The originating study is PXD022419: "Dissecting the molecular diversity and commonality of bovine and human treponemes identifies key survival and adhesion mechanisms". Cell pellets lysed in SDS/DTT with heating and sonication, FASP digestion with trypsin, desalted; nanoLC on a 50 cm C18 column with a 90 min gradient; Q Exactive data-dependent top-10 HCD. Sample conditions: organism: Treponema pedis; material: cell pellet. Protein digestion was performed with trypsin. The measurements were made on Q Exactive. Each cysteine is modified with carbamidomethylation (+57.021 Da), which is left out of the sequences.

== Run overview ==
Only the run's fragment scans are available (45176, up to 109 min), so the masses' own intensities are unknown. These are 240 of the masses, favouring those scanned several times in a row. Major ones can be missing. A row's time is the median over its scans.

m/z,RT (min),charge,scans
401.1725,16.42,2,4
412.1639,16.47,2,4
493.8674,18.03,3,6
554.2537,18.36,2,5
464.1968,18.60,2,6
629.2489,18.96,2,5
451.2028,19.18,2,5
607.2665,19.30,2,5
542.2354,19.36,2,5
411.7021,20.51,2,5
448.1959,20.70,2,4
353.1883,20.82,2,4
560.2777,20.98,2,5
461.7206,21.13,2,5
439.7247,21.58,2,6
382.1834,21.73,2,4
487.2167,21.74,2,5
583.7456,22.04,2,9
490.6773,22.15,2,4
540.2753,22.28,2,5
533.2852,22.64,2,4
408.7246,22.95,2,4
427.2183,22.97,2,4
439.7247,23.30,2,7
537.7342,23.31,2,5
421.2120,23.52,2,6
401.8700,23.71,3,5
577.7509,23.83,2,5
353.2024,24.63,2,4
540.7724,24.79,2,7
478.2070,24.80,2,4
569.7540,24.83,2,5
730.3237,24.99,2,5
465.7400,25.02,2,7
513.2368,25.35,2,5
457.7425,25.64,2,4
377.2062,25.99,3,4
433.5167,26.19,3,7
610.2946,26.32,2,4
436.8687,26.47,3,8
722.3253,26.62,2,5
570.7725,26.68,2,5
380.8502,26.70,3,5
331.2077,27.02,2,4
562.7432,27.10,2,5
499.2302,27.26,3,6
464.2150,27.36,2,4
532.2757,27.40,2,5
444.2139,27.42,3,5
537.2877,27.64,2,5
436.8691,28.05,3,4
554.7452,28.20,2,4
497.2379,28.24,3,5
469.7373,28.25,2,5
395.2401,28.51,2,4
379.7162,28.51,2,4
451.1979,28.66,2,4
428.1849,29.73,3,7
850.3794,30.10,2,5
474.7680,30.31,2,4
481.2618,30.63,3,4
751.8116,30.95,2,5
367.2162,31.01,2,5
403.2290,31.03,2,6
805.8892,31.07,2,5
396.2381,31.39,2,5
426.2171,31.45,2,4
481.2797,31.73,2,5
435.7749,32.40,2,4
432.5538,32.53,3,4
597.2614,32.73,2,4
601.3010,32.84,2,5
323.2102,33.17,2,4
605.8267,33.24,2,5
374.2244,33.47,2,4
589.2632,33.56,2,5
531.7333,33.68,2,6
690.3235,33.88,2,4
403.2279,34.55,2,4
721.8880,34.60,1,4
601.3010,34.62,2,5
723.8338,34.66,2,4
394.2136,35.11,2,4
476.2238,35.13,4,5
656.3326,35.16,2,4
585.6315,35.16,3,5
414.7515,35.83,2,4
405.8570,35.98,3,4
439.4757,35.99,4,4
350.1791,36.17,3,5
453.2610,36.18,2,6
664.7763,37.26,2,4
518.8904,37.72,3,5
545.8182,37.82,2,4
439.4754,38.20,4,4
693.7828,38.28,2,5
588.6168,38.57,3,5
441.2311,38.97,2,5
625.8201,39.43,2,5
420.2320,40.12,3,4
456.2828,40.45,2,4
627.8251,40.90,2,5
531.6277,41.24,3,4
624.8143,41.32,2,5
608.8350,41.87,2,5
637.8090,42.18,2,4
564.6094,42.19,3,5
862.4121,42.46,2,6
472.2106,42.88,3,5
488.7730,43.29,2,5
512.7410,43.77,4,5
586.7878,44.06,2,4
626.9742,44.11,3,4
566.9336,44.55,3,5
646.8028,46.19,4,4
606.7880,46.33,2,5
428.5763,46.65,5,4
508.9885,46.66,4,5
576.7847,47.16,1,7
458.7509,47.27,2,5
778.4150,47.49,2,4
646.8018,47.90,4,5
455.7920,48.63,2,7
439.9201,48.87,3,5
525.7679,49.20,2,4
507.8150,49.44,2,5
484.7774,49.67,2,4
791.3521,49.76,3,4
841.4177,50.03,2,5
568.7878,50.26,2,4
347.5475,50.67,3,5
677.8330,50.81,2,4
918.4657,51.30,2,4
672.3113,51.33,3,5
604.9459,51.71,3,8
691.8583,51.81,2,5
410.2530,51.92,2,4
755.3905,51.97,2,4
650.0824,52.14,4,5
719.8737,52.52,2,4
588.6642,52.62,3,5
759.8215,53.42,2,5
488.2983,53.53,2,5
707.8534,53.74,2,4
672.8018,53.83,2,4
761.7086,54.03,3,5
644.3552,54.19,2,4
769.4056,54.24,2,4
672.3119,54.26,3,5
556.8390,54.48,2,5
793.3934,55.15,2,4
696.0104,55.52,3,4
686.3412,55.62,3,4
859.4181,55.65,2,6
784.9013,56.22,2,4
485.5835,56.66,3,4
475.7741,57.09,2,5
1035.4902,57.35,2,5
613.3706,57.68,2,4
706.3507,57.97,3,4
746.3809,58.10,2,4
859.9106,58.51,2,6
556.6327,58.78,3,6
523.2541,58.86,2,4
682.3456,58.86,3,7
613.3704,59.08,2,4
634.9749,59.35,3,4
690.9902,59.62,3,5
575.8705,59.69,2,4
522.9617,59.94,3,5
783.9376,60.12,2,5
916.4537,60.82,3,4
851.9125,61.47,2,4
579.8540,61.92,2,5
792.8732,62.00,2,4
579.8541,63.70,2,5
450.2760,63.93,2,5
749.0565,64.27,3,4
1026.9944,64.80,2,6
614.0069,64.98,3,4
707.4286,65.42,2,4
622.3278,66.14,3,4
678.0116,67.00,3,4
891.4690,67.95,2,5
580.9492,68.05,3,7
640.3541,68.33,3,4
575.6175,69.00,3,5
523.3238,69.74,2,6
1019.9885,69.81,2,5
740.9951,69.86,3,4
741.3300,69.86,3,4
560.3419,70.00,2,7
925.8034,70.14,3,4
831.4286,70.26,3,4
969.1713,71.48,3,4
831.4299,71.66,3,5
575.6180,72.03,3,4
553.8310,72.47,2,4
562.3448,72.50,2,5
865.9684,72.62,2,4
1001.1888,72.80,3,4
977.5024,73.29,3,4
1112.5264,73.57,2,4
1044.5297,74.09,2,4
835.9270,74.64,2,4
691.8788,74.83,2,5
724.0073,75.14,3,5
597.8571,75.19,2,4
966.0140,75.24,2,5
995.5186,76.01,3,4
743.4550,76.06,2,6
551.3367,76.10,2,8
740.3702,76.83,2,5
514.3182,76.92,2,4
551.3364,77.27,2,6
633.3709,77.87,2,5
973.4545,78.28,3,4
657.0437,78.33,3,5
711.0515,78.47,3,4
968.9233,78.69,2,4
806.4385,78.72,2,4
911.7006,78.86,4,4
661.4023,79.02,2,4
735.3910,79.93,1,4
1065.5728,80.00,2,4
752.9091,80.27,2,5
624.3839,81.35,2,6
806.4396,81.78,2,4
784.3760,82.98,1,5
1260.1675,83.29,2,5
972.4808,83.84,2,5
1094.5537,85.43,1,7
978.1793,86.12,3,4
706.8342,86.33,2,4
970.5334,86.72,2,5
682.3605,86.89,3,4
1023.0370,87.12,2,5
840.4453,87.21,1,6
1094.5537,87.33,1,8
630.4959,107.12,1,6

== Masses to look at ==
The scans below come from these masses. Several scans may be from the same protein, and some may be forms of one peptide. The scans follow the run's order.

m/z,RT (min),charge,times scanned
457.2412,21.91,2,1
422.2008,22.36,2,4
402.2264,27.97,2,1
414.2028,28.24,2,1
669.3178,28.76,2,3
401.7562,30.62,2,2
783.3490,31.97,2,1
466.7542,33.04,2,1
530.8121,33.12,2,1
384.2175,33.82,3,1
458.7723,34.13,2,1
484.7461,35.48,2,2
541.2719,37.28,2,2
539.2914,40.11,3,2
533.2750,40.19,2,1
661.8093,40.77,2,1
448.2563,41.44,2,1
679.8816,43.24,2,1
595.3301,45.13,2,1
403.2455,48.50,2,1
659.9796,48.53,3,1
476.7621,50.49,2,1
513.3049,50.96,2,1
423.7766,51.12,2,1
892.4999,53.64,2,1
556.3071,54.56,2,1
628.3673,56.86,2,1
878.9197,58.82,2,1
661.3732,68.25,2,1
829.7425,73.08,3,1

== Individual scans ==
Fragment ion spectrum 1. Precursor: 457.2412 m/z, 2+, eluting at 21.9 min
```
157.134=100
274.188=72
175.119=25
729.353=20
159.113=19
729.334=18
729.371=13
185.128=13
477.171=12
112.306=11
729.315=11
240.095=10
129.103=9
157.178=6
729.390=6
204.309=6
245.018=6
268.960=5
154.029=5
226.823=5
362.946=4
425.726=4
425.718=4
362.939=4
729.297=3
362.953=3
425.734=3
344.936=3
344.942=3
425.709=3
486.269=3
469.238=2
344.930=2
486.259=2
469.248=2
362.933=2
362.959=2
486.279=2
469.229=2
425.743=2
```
Fragment assignments:
y1	175.119
y2	274.188
y4	486.269
y6	729.353
b2	185.128
y4-NH3	469.238
a2	157.134
Peptide matches:
#1 AIENPDVR, 0.95
Source protein: Putative phosphate acyltransferase (plsC, S6A200, Treponema pedis)

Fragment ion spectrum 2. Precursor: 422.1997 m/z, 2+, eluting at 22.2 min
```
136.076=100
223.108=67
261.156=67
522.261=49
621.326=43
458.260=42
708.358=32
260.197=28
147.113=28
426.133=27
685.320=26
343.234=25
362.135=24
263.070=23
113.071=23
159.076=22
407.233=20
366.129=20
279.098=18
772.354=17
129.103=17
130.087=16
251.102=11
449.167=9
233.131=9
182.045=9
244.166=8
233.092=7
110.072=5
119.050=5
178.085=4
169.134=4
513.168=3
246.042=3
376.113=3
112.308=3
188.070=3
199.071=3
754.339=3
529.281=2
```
Fragment assignments:
y1	147.113
y2	260.197
y3	407.233
y4	522.261
y5	685.320
y6	772.354
b2	159.076
y1-H2O	129.103
y1-NH3	130.087
y3-CH4SO	343.234
y4-CH4SO	458.260
y5-CH4SO	621.326
y6-CH4SO	708.358
y6-H2O	754.339
int SYD	366.129
int YDM[Oxidation]	426.133
int SYDM[Oxidation]	513.168
immonium Y	136.076
Peptide matches:
#1 ASYDM[Oxidation]IK, 0.99
Source protein: ABC transporter substrate-binding protein PnrA-like domain-containing protein (HMPREF9195_00118, A0AA87THL6, Treponema medium)

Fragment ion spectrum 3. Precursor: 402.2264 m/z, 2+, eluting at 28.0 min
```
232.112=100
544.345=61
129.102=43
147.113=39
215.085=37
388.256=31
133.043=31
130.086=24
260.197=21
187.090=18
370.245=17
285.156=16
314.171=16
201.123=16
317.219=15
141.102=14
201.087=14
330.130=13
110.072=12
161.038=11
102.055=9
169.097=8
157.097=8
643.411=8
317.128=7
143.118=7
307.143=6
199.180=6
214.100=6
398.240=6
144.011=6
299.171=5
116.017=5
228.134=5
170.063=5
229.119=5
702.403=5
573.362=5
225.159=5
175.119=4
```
Fragment assignments:
y1	147.113
y2	260.197
y3	317.219
y4	388.256
y6	544.345
y7	643.411
b3	317.128
y1-H2O	129.102
y1-NH3	130.086
y4-H2O	370.245
a1	133.043
a2	232.112
int VG	157.097
int GVA	228.134
int GVAG	285.156
Peptide matches:
#1 CVGVAGLK, 0.99
Source protein: Putative phosphate acyltransferase (plsC, S6A200, Treponema pedis)

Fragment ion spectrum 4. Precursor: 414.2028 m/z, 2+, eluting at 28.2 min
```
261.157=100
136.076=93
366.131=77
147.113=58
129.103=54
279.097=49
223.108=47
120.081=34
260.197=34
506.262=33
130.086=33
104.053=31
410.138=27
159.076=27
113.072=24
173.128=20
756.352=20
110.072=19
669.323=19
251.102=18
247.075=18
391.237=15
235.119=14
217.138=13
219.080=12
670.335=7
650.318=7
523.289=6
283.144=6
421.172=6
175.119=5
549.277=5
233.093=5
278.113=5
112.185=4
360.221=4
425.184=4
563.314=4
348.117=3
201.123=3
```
Against scan 2, the neutral mass is about 15.99 Da lighter. Shared peaks include scan 2's b2, y1 and y2. Moved by the same mass: that scan's y3 to 391.237, y4 to 506.262, y5 to 669.323, y6 to 756.352.
Fragment assignments:
y1	147.113
y2	260.197
y3	391.237
y4	506.262
y5	669.323
y6	756.352
b2	159.076
y1-H2O	129.103
y1-NH3	130.086
int SYD-H2O	348.117
int SYD	366.131
int YDM	410.138
immonium M	104.053
immonium Y	136.076
Peptide matches:
#1 ASYDMIK, 0.99
Source protein: ABC transporter substrate-binding protein PnrA-like domain-containing protein (HMPREF9195_00118, A0AA87THL6, Treponema medium)

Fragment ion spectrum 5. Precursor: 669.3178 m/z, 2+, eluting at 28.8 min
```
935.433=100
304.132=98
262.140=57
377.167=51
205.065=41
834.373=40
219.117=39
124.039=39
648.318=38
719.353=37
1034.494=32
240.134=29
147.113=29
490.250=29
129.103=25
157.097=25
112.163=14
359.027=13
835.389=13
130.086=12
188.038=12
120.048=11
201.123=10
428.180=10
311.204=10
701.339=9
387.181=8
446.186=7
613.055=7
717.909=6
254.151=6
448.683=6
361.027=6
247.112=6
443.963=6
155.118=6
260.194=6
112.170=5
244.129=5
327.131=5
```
Fragment assignments:
y1	147.113
y2	262.140
y3	377.167
y4	490.250
y6	648.318
y7	719.353
y8	834.373
y9	935.433
y10	1034.494
b2	157.097
b3	304.132
y1-NH3	130.086
y2-H2O	244.129
y7-H2O	701.339
b3-CH4SO	240.134
a2	129.103
int VT	201.123
int GM[Oxidation]	205.065
int M[Oxidation]V-CO	219.117
int M[Oxidation]V	247.112
Peptide matches:
#1 VGM[Oxidation]VTDAGTIDDK, 0.99
Source protein: ABC transporter substrate-binding protein PnrA-like domain-containing protein (HMPREF9195_00118, A0AA87THL6, Treponema medium)

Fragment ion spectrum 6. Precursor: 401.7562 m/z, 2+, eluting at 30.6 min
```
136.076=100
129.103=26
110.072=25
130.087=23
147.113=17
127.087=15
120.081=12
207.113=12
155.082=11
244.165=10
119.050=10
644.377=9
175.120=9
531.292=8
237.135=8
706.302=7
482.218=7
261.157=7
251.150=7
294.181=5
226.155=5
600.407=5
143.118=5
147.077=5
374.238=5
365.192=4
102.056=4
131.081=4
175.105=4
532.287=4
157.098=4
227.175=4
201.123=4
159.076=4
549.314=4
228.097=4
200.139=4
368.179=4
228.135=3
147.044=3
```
Fragment assignments:
y1	147.113
y2	261.157
y3	374.238
y4++	244.165
y5	600.407
y1-H2O	129.103
y1-NH3	130.087
a2	175.105
Peptide matches:
#1 TTLLLNK, 0.90
Source protein: Band 7 domain-containing protein (TPE_1051, S5ZLU0, Treponema pedis)

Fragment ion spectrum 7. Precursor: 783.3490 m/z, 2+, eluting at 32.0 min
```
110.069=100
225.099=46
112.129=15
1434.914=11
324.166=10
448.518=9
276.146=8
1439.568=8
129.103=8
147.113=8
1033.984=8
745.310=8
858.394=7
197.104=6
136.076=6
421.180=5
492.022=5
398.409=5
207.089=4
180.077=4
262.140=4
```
Fragment assignments:
y1	147.113
y2	262.140
b2	225.099
b3	324.166
b6	745.310
b7	858.394
y1-H2O	129.103
b2-H2O	207.089
a2	197.104
immonium H	110.069
immonium Y	136.076
Peptide matches:
#1 HSVYEELCTNADK, 0.99
Source protein: Band 7 domain-containing protein (TPE_1051, S5ZLU0, Treponema pedis)

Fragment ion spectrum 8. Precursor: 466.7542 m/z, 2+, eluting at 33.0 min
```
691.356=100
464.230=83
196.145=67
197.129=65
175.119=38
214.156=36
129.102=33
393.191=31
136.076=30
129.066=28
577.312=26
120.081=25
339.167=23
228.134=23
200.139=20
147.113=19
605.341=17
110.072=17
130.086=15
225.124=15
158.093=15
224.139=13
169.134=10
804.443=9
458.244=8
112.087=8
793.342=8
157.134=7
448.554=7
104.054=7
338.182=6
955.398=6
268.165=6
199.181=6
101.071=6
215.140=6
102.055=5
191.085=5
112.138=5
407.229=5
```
Fragment assignments:
y1	175.119
y3	393.191
y4	464.230
y5	577.312
y6	691.356
y7	804.443
y1-NH3	158.093
b2-H2O	224.139
b2-NH3	225.124
b3-H2O	338.182
b3-NH3	339.167
a1	101.071
a2	214.156
prec-NH3++	458.244
int IN-CO	200.139
int IN	228.134
immonium M	104.054
immonium R-NH3	112.087
Peptide matches:
#1 QINIASMR, 0.99
Source protein: Putative phosphate acyltransferase (plsC, S6A200, Treponema pedis)

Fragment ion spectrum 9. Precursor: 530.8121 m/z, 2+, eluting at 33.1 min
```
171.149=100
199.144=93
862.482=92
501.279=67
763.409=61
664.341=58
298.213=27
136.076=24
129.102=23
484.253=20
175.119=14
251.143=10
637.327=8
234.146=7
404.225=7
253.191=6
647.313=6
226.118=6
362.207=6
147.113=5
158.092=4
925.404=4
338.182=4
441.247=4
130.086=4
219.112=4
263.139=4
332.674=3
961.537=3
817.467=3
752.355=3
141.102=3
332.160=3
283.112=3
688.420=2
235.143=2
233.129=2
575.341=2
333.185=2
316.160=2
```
Fragment assignments:
y1	175.119
y3	333.185
y4	404.225
y5	501.279
y5++	251.143
y6	664.341
y6++	332.674
y7	763.409
y8	862.482
b2	199.144
b3	298.213
y1-NH3	158.092
y3-NH3	316.160
y5-NH3	484.253
y6-NH3	647.313
a2	171.149
int PAG	226.118
int VY-CO	235.143
int VY	263.139
int YPA	332.160
int VVY	362.207
immonium Y	136.076
Peptide matches:
#1 VVVVYPAGTR, 0.99
Source protein: Putative phosphate acyltransferase (plsC, S6A200, Treponema pedis)

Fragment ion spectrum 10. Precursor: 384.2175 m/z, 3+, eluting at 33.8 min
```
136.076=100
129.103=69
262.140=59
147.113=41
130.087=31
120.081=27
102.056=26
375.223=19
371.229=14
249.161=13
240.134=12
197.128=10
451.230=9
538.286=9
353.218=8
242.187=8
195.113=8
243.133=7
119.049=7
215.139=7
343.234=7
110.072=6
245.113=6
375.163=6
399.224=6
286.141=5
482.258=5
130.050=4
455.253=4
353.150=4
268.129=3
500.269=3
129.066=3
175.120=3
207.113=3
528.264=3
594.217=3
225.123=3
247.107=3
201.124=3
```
Fragment assignments:
y1	147.113
y2	262.140
y3	375.223
y4	538.286
b2	242.187
b3	371.229
y1-H2O	129.103
y1-NH3	130.087
y2-NH3	245.113
b3-H2O	353.218
a3	343.234
int EL-CO	215.139
int EL-H2O	225.123
int EL	243.133
int KELE	500.269
immonium E	102.056
immonium Y	136.076
Peptide matches:
#1 LKELEYIDK, 0.99
Source protein: Band 7 domain-containing protein (TPE_1051, S5ZLU0, Treponema pedis)

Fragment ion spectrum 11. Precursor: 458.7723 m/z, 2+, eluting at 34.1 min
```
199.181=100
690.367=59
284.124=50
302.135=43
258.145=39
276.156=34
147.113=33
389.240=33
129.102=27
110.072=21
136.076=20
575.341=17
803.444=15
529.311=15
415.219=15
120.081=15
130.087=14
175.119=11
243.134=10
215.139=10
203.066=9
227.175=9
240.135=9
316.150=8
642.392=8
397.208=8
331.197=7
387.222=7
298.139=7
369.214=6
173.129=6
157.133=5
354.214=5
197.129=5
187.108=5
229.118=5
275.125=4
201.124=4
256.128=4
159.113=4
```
Fragment assignments:
y1	147.113
y2	276.156
y3	389.240
y5	575.341
y6	690.367
y7	803.444
b2	227.175
y1-H2O	129.102
y1-NH3	130.087
y2-H2O	258.145
a2	199.181
int SV-CO	159.113
int SV	187.108
int ID-CO	201.124
int DS	203.066
int IE-CO	215.139
int ID	229.118
int IE	243.134
int DSV-H2O	284.124
int IDS-H2O	298.139
int DSV	302.135
int IDS	316.150
int IDSV	415.219
Peptide matches:
#1 LIDSVIEK, 0.99
Source protein: Putative phosphate acyltransferase (plsC, S6A200, Treponema pedis)

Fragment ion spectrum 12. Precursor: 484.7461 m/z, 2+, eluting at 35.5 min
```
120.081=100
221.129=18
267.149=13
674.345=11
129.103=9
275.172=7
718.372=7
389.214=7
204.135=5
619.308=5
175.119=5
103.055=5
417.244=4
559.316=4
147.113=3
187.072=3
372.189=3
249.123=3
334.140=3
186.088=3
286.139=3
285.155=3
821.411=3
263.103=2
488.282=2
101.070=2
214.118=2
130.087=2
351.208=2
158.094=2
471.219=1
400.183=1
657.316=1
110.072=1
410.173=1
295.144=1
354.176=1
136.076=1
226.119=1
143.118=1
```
Fragment assignments:
y1	147.113
y2	204.135
y3	275.172
y4	389.214
y5	488.282
y6	559.316
y7	674.345
y8	821.411
b2	295.144
b3	410.173
y1-H2O	129.103
y1-NH3	130.087
y4-NH3	372.189
y7-NH3	657.316
a2	267.149
int NA-CO	158.094
int NA	186.088
int DA	187.072
int VN	214.118
int FD	263.103
int AVN	285.155
int DAV	286.139
int FDA	334.140
int DAVN	400.183
immonium F	120.081
Peptide matches:
#1 FFDAVNAGK, 0.99
Source protein: Putative phosphate acyltransferase (plsC, S6A200, Treponema pedis)

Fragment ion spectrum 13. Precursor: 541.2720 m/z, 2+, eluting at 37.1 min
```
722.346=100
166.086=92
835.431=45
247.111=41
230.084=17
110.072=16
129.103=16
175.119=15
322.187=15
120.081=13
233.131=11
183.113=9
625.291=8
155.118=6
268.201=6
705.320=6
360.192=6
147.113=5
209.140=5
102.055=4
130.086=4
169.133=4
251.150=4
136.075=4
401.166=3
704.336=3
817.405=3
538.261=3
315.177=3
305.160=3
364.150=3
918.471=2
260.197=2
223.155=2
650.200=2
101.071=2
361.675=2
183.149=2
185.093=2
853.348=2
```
Fragment assignments:
y1	175.119
y2	322.187
y4	538.261
y5	625.291
y6	722.346
y6++	361.675
y7	835.431
b2	247.111
b3	360.192
y2-NH3	305.160
y6-H2O	704.336
y6-NH3	705.320
y8-CH4SO	918.471
b2-CH4SO	183.113
int PS	185.093
int SEF	364.150
int PSSE	401.166
immonium E	102.055
immonium F	120.081
Peptide matches:
#1 VM[Oxidation]LPSSEFR, 0.99
Source protein: Putative phosphate acyltransferase (plsC, S6A200, Treponema pedis)

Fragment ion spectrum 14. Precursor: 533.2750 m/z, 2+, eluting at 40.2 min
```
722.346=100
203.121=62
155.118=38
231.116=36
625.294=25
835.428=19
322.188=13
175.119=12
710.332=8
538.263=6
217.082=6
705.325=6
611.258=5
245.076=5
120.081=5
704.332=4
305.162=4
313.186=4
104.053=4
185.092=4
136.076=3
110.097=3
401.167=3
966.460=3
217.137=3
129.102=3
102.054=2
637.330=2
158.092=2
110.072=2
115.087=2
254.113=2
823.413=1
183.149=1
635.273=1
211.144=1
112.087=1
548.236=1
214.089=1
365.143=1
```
Against scan 13, this peptide measures about 15.99 Da lighter. The peaks in common include scan 13's y1, y2, y4, y5, y6 and y7. Moved by the same mass: scan 13's b2 to 231.116.
Fragment assignments:
y1	175.119
y2	322.188
y4	538.263
y5	625.294
y6	722.346
y7	835.428
b2	231.116
y1-NH3	158.092
y2-NH3	305.162
y6-H2O	704.332
y6-NH3	705.325
a2	203.121
int LP-CO	183.149
int PS	185.092
int LP	211.144
int SE	217.082
int PSSE	401.167
int PSSEF	548.236
immonium E	102.054
immonium M	104.053
immonium R-NH3	112.087
immonium F	120.081
Peptide matches:
#1 VMLPSSEFR, 0.99
Source protein: Putative phosphate acyltransferase (plsC, S6A200, Treponema pedis)

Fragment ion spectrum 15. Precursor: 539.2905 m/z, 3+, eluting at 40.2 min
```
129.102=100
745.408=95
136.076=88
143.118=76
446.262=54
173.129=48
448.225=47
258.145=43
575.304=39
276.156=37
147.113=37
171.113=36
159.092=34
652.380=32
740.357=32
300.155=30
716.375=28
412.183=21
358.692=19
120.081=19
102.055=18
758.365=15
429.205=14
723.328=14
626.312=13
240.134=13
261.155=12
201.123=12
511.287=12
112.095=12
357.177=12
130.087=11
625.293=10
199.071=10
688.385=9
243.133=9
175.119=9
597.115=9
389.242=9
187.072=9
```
Fragment assignments:
y1	147.113
y2	276.156
y3	389.242
y4	446.262
y5	575.304
y6	688.385
y7	745.408
b7	758.365
y1-H2O	129.102
y1-NH3	130.087
y2-H2O	258.145
b2-H2O	199.071
b5-H2O	511.287
b6-H2O	626.312
b7-H2O	740.357
a1	102.055
int GLE	300.155
int GLEG	357.177
Peptide matches:
#1 ESIKADNIGLEGLEK, 0.99
Source protein: Putative phosphate acyltransferase (plsC, S6A200, Treponema pedis)

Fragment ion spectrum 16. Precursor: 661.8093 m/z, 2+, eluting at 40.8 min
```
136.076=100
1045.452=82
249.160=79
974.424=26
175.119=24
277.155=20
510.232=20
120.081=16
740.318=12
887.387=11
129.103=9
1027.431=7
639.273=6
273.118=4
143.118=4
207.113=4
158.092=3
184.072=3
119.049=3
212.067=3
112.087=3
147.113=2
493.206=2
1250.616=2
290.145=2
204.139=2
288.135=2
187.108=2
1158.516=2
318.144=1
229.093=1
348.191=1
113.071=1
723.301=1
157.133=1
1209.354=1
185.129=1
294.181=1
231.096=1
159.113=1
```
Fragment assignments:
y1	175.119
y2	290.145
y4	510.232
y5	639.273
y6	740.318
y7	887.387
y8	974.424
y9	1045.452
b2	277.155
b3	348.191
y1-NH3	158.092
y2-NH3	273.118
y4-NH3	493.206
y6-NH3	723.301
a2	249.160
int IA-CO	157.133
int IA	185.129
int TE	231.096
immonium R-NH3	112.087
immonium F	120.081
immonium Y	136.076
Peptide matches:
#1 YIASFTEGYDR as its M+1 isotope, 0.99
Source protein: Putative phosphate acyltransferase (plsC, S6A200, Treponema pedis)

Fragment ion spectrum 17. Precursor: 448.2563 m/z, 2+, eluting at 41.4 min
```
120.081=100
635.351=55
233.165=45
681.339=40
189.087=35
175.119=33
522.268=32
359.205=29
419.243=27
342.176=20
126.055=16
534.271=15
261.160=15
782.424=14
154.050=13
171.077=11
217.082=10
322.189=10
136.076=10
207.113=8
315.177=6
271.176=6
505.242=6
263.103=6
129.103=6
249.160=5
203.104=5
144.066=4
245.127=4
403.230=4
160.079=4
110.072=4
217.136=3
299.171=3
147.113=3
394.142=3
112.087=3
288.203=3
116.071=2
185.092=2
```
Fragment assignments:
y1	175.119
y3	359.205
y4	522.268
y5	635.351
y6	782.424
b2	261.160
y2-NH3	245.127
y3-NH3	342.176
y4-NH3	505.242
a2	233.165
int PS	185.092
immonium R-NH3	112.087
immonium F	120.081
immonium Y	136.076
Peptide matches:
#1 LFIYPSR, 0.98
Source protein: Putative phosphate acyltransferase (plsC, S6A200, Treponema pedis)

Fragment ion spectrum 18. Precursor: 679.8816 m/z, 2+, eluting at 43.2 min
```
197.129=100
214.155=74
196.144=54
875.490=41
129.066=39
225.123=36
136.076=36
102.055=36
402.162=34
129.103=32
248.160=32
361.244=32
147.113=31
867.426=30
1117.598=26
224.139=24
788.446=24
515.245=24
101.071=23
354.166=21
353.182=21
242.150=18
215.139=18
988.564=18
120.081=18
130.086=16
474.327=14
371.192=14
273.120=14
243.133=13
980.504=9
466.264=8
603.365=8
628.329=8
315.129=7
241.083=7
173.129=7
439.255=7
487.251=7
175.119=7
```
Fragment assignments:
y1	147.113
y2	248.160
y3	361.244
y4	474.327
y5	603.365
y7	788.446
y8	875.490
y9	988.564
y10	1117.598
b2	242.150
b3	371.192
b6	628.329
y1-H2O	129.103
y1-NH3	130.086
b2-H2O	224.139
b2-NH3	225.123
b3-H2O	353.182
b3-NH3	354.166
b4-H2O	466.264
b8-H2O	867.426
b9-H2O	980.504
a1	101.071
a2	214.155
int LT-H2O	197.129
int LT	215.139
int IE	243.133
int SGQ	273.120
int GQE	315.129
int SGQE	402.162
immonium E	102.055
Peptide matches:
#1 QIEISGQEILTK, 0.70
#2 QLEISGQEILTK, 0.25
These differ only by I and L, which have the same mass.
Source protein: Band 7 domain-containing protein (TPE_1051, S5ZLU0, Treponema pedis)

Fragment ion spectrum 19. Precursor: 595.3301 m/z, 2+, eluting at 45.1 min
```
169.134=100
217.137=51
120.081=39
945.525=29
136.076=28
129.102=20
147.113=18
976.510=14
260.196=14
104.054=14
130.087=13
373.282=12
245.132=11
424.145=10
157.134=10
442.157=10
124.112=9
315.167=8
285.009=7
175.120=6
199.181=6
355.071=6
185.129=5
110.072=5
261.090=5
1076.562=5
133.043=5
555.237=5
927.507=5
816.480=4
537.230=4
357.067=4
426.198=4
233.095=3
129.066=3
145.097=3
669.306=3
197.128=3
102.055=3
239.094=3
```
Fragment assignments:
y1	147.113
y2	260.196
y3	373.282
y7	816.480
y8	945.525
y9	1076.562
b2	245.132
y1-H2O	129.102
y1-NH3	130.087
y8-H2O	927.507
a2	217.137
int NSL	315.167
immonium E	102.055
immonium M	104.054
Peptide matches:
#1 LMEENSLLLK, 0.99
Source protein: Band 7 domain-containing protein (TPE_1051, S5ZLU0, Treponema pedis)

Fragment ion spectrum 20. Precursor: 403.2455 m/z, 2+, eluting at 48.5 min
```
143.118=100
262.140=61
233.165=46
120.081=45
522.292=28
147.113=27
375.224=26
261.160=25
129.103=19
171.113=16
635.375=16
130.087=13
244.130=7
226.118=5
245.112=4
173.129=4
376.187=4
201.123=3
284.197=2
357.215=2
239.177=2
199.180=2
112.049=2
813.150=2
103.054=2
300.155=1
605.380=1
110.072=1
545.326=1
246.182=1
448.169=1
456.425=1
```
Fragment assignments:
y1	147.113
y2	262.140
y3	375.224
y4	522.292
y5	635.375
b2	171.113
b3	284.197
y1-H2O	129.103
y1-NH3	130.087
y2-H2O	244.130
y2-NH3	245.112
y3-H2O	357.215
a2	143.118
int LF-CO	233.165
int LF	261.160
int FID	376.187
immonium F	120.081
Peptide matches:
#1 GLLFIDK, 0.99
Source protein: Band 7 domain-containing protein (TPE_1051, S5ZLU0, Treponema pedis)

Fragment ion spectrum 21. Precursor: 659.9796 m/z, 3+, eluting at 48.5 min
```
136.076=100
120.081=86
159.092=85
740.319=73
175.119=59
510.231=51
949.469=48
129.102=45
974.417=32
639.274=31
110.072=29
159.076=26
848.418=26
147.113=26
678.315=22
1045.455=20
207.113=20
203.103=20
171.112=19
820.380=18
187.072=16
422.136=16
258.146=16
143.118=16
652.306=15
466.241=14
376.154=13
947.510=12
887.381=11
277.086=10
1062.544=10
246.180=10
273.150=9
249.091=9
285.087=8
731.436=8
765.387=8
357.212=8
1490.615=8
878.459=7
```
Fragment assignments:
y1	175.119
y4	510.231
y5	639.274
y6	740.319
y7	887.381
y8	974.417
y9	1045.455
b2	171.112
b7	820.380
y11-H2O++	652.306
a2	143.118
int AS	159.076
int GE	187.072
immonium F	120.081
immonium Y	136.076
Peptide matches:
#1 LGEDNKYIASFTEGYDR, 0.99
Source protein: Putative phosphate acyltransferase (plsC, S6A200, Treponema pedis)

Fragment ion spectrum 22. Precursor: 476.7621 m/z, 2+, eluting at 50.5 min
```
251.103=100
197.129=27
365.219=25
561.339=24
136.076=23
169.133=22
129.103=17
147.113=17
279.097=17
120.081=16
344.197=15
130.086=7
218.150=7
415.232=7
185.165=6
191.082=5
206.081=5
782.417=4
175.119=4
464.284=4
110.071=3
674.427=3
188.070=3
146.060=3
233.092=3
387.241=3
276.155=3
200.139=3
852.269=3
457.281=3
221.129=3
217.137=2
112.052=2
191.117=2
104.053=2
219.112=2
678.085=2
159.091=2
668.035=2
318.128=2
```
Fragment assignments:
y1	147.113
y2	218.150
y3	365.219
y4	464.284
y5	561.339
y6	674.427
b2	279.097
y1-H2O	129.103
y1-NH3	130.086
y2-H2O	200.139
a2	251.103
int PV-CO	169.133
int FA-CO	191.117
int PV	197.129
int FA	219.112
int PVF	344.197
int PVFA	415.232
int LPVF	457.281
immonium F	120.081
immonium Y	136.076
Peptide matches:
#1 DYLPVFAK, 0.99
Source protein: Putative phosphate acyltransferase (plsC, S6A200, Treponema pedis)

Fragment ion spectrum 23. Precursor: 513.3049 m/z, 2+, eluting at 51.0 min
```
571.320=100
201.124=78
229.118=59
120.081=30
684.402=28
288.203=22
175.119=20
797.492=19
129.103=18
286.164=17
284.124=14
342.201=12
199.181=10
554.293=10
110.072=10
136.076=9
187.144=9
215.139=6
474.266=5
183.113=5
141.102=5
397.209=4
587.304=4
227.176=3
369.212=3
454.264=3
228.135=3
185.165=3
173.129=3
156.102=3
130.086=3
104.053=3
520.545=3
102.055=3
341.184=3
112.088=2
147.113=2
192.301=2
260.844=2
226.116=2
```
Fragment assignments:
y1	175.119
y2	288.203
y4	474.266
y5	571.320
y5++	286.164
y6	684.402
y7	797.492
b2	229.118
b3	342.201
y5-NH3	554.293
a2	201.124
int II-CO	199.181
int II	227.176
int PGE	284.124
int LPGE	397.209
immonium E	102.055
immonium R-NH3	112.088
Peptide matches:
#1 DIILPGEIR, 0.99
Source protein: Band 7 domain-containing protein (TPE_1051, S5ZLU0, Treponema pedis)

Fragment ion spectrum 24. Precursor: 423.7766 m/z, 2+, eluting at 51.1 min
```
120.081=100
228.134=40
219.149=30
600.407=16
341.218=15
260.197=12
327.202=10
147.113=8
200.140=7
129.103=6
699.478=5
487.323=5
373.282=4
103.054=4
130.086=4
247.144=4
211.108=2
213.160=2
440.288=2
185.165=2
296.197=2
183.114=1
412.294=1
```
Fragment assignments:
y1	147.113
y2	260.197
y3	373.282
y4	487.323
y5	600.407
y6	699.478
b2	247.144
y1-H2O	129.103
y1-NH3	130.086
a2	219.149
int VI-CO	185.165
int IN-CO	200.140
int VI	213.160
int IN	228.134
int VIN	327.202
int INI	341.218
int VINI	440.288
immonium F	120.081
Peptide matches:
#1 FVINILK, 0.99
Source protein: Band 7 domain-containing protein (TPE_1051, S5ZLU0, Treponema pedis)

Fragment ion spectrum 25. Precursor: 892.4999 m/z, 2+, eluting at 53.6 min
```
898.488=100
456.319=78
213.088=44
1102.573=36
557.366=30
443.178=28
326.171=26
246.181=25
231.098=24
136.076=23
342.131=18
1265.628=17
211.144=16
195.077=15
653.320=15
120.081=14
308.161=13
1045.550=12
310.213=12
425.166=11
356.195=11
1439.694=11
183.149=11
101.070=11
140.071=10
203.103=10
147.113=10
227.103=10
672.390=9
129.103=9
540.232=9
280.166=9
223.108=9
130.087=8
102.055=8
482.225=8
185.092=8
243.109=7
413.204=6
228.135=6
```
Fragment assignments:
y1	147.113
b2	228.135
b3	356.195
y1-H2O	129.103
y1-NH3	130.087
immonium Q	101.070
Peptide matches:
#1 INQISVTGGGQILDQLK, 0.60
Source protein: Band 7 domain-containing protein (TPE_1051, S5ZLU0, Treponema pedis), if the peptide is right
Looks chimeric with: ETLSSYGFPEDTPIVK [z=2] - b2 231.098, y2 246.181, y4 456.319, y5 557.366, y6 672.390, y8 898.488, y9 1045.550, y10 1102.573

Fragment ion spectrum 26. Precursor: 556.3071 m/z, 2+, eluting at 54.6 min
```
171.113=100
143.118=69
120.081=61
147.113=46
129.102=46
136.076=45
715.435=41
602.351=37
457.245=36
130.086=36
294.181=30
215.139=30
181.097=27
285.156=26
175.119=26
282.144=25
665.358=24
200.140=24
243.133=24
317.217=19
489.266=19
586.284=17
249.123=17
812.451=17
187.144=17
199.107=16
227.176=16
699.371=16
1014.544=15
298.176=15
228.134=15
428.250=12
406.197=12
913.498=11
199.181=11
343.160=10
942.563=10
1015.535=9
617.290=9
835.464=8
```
Fragment assignments:
y1	147.113
y2	294.181
y3	457.245
y4	586.284
y5	699.371
y6	812.451
y7	913.498
y8	1014.544
b2	199.107
y1-H2O	129.102
y1-NH3	130.086
b2-H2O	181.097
b3-H2O	282.144
a2	171.113
int TL-CO	187.144
int LL-CO	199.181
int TL	215.139
int LL	227.176
int LE	243.133
int LEY	406.197
immonium F	120.081
immonium Y	136.076
Peptide matches:
#1 PTTLLEYFK, 0.99
Source protein: Putative phosphate acyltransferase (plsC, S6A200, Treponema pedis)

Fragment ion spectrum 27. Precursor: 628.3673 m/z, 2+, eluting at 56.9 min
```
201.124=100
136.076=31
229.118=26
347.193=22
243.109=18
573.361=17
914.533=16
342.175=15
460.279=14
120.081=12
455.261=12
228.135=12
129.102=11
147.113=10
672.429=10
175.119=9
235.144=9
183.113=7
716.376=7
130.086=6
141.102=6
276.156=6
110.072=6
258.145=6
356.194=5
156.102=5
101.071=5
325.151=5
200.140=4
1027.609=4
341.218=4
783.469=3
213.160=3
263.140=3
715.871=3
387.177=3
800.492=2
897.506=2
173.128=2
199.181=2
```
Fragment assignments:
y1	147.113
y2	276.156
y3	347.193
y4	460.279
y5	573.361
y6	672.429
y7	800.492
y8	914.533
y9	1027.609
b2	229.118
y1-H2O	129.102
y1-NH3	130.086
y2-H2O	258.145
y8-NH3	897.506
a2	201.124
int IN-CO	200.140
int VL	213.160
int IN	228.135
int NQ	243.109
int IIN	341.218
int NQV	342.175
int INQ	356.194
int INQV	455.261
immonium Q	101.071
Peptide matches:
#1 DIINQVLIAEK, 0.99
Source protein: Band 7 domain-containing protein (TPE_1051, S5ZLU0, Treponema pedis)

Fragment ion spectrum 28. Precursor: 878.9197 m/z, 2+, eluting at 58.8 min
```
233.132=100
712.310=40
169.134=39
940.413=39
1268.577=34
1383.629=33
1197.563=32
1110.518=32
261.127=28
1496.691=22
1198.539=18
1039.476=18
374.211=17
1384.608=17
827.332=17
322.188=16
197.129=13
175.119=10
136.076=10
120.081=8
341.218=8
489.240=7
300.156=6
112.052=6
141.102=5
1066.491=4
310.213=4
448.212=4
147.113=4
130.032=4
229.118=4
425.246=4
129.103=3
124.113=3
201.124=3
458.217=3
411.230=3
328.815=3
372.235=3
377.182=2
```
Fragment assignments:
y1	175.119
y2	322.188
y5	712.310
y6	827.332
y7	940.413
y8	1039.476
y9	1110.518
y10	1197.563
y11	1268.577
y12	1383.629
y13	1496.691
b2	261.127
b3	374.211
b4	489.240
b2-CH4SO	197.129
b3-CH4SO	310.213
a2	233.132
int LD-CO	201.124
int LD	229.118
int LDA	300.156
immonium F	120.081
Peptide matches:
#1 M[Oxidation]ILDASAVIDCTEFR, 0.99
Source protein: Putative phosphate acyltransferase (plsC, S6A200, Treponema pedis)

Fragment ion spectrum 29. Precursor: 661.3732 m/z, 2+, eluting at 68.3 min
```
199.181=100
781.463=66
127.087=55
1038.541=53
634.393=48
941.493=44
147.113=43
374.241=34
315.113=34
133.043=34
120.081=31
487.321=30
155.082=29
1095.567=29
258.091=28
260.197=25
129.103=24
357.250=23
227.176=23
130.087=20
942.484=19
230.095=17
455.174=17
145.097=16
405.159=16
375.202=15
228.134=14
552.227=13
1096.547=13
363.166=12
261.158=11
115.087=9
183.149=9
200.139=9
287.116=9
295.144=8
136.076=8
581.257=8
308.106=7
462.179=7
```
Fragment assignments:
y1	147.113
y2	260.197
y3	374.241
y4	487.321
y5	634.393
y6	781.463
y7	941.493
y8	1038.541
y9	1095.567
b2	227.176
y1-H2O	129.103
y1-NH3	130.087
a2	199.181
int GP-CO	127.087
int GP	155.082
int LN-CO	200.139
int LN	228.134
int PC-CO	230.095
int PC	258.091
int FL	261.158
int FF	295.144
int CF	308.106
int GPC	315.113
int FLN	375.202
int PCF	405.159
int CFF	455.174
int GPCF	462.179
int PCFF	552.227
immonium F	120.081
immonium C(cam)	133.043
Peptide matches:
#1 LLGPCFFLNLK, 0.99
Source protein: Band 7 domain-containing protein (TPE_1051, S5ZLU0, Treponema pedis)

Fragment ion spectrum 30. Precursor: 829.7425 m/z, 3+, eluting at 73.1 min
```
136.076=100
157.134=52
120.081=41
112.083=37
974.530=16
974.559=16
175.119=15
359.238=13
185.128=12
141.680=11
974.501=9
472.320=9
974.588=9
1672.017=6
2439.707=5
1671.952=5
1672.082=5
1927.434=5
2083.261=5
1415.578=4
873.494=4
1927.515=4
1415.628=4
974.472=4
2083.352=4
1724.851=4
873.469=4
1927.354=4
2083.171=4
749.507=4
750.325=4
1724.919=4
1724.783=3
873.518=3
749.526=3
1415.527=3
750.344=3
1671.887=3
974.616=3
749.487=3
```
Fragment assignments:
y1	175.119
y3	359.238
y4	472.320
y7	873.494
y8	974.559
b2	185.128
a2	157.134
immonium Y	136.076
Peptide matches:
#1 ALAETEDYESQLYTCLQLALR, 0.90
Source protein: Band 7 domain-containing protein (TPE_1051, S5ZLU0, Treponema pedis)

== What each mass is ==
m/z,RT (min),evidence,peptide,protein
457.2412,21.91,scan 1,AIENPDVR,plsC
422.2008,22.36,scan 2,ASYDM[Oxidation]IK,ABC transporter substrate-binding protein PnrA-like domain-containing protein (A0AA87THL6)
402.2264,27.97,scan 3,CVGVAGLK,plsC
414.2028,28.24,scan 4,ASYDMIK,ABC transporter substrate-binding protein PnrA-like domain-containing protein (A0AA87THL6)
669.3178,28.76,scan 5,VGM[Oxidation]VTDAGTIDDK,ABC transporter substrate-binding protein PnrA-like domain-containing protein (A0AA87THL6)
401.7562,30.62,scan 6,TTLLLNK,Band 7 domain-containing protein (S5ZLU0)
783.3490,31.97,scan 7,HSVYEELCTNADK,Band 7 domain-containing protein (S5ZLU0)
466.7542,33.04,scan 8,QINIASMR,plsC
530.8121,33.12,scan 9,VVVVYPAGTR,plsC
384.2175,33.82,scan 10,LKELEYIDK,Band 7 domain-containing protein (S5ZLU0)
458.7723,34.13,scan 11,LIDSVIEK,plsC
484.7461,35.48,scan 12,FFDAVNAGK,plsC
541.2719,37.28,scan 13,VM[Oxidation]LPSSEFR,plsC
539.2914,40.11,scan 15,ESIKADNIGLEGLEK,plsC
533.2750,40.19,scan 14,VMLPSSEFR,plsC
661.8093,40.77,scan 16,YIASFTEGYDR as its M+1 isotope,plsC
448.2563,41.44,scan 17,LFIYPSR,plsC
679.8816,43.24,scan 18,QIEISGQEILTK (I or L uncertain),Band 7 domain-containing protein (S5ZLU0)
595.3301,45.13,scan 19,LMEENSLLLK,Band 7 domain-containing protein (S5ZLU0)
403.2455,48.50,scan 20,GLLFIDK,Band 7 domain-containing protein (S5ZLU0)
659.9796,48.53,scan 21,LGEDNKYIASFTEGYDR,plsC
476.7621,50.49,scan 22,DYLPVFAK,plsC
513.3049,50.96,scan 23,DIILPGEIR,Band 7 domain-containing protein (S5ZLU0)
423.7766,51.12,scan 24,FVINILK,Band 7 domain-containing protein (S5ZLU0)
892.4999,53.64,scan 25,INQISVTGGGQILDQLK (uncertain),"Band 7 domain-containing protein (S5ZLU0), if the peptide is right"
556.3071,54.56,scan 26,PTTLLEYFK,plsC
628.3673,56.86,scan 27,DIINQVLIAEK,Band 7 domain-containing protein (S5ZLU0)
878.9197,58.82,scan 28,M[Oxidation]ILDASAVIDCTEFR,plsC
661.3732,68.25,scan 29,LLGPCFFLNLK,Band 7 domain-containing protein (S5ZLU0)
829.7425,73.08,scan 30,ALAETEDYESQLYTCLQLALR,Band 7 domain-containing protein (S5ZLU0)

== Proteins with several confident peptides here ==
- Scans 1, 3, 8, 9, 11, 12, 13, 14, 15, 16, 17, 21, 22, 26 and 28: 14 peptides of Putative phosphate acyltransferase (plsC, S6A200, Treponema pedis). These scans cover residues 6-22, 46-62, 70-78, 113-144, 148-155, 164-171, 182-191 and 244-273 of its 301 residues.
- Scans 2, 4 and 5: 2 peptides of ABC transporter substrate-binding protein PnrA-like domain-containing protein (HMPREF9195_00118, A0AA87THL6, Treponema medium). These scans cover residues 38-50 and 295-301 of its 363 residues.
- Scans 6, 7, 10, 18, 19, 20, 23, 24, 27, 29 and 30: 11 peptides of Band 7 domain-containing protein (TPE_1051, S5ZLU0, Treponema pedis). These scans cover residues 20-30, 37-56, 141-147, 178-189, 210-230, 251-257, 274-293 and 318-336 of its 364 residues. Scan 25 may belong here too.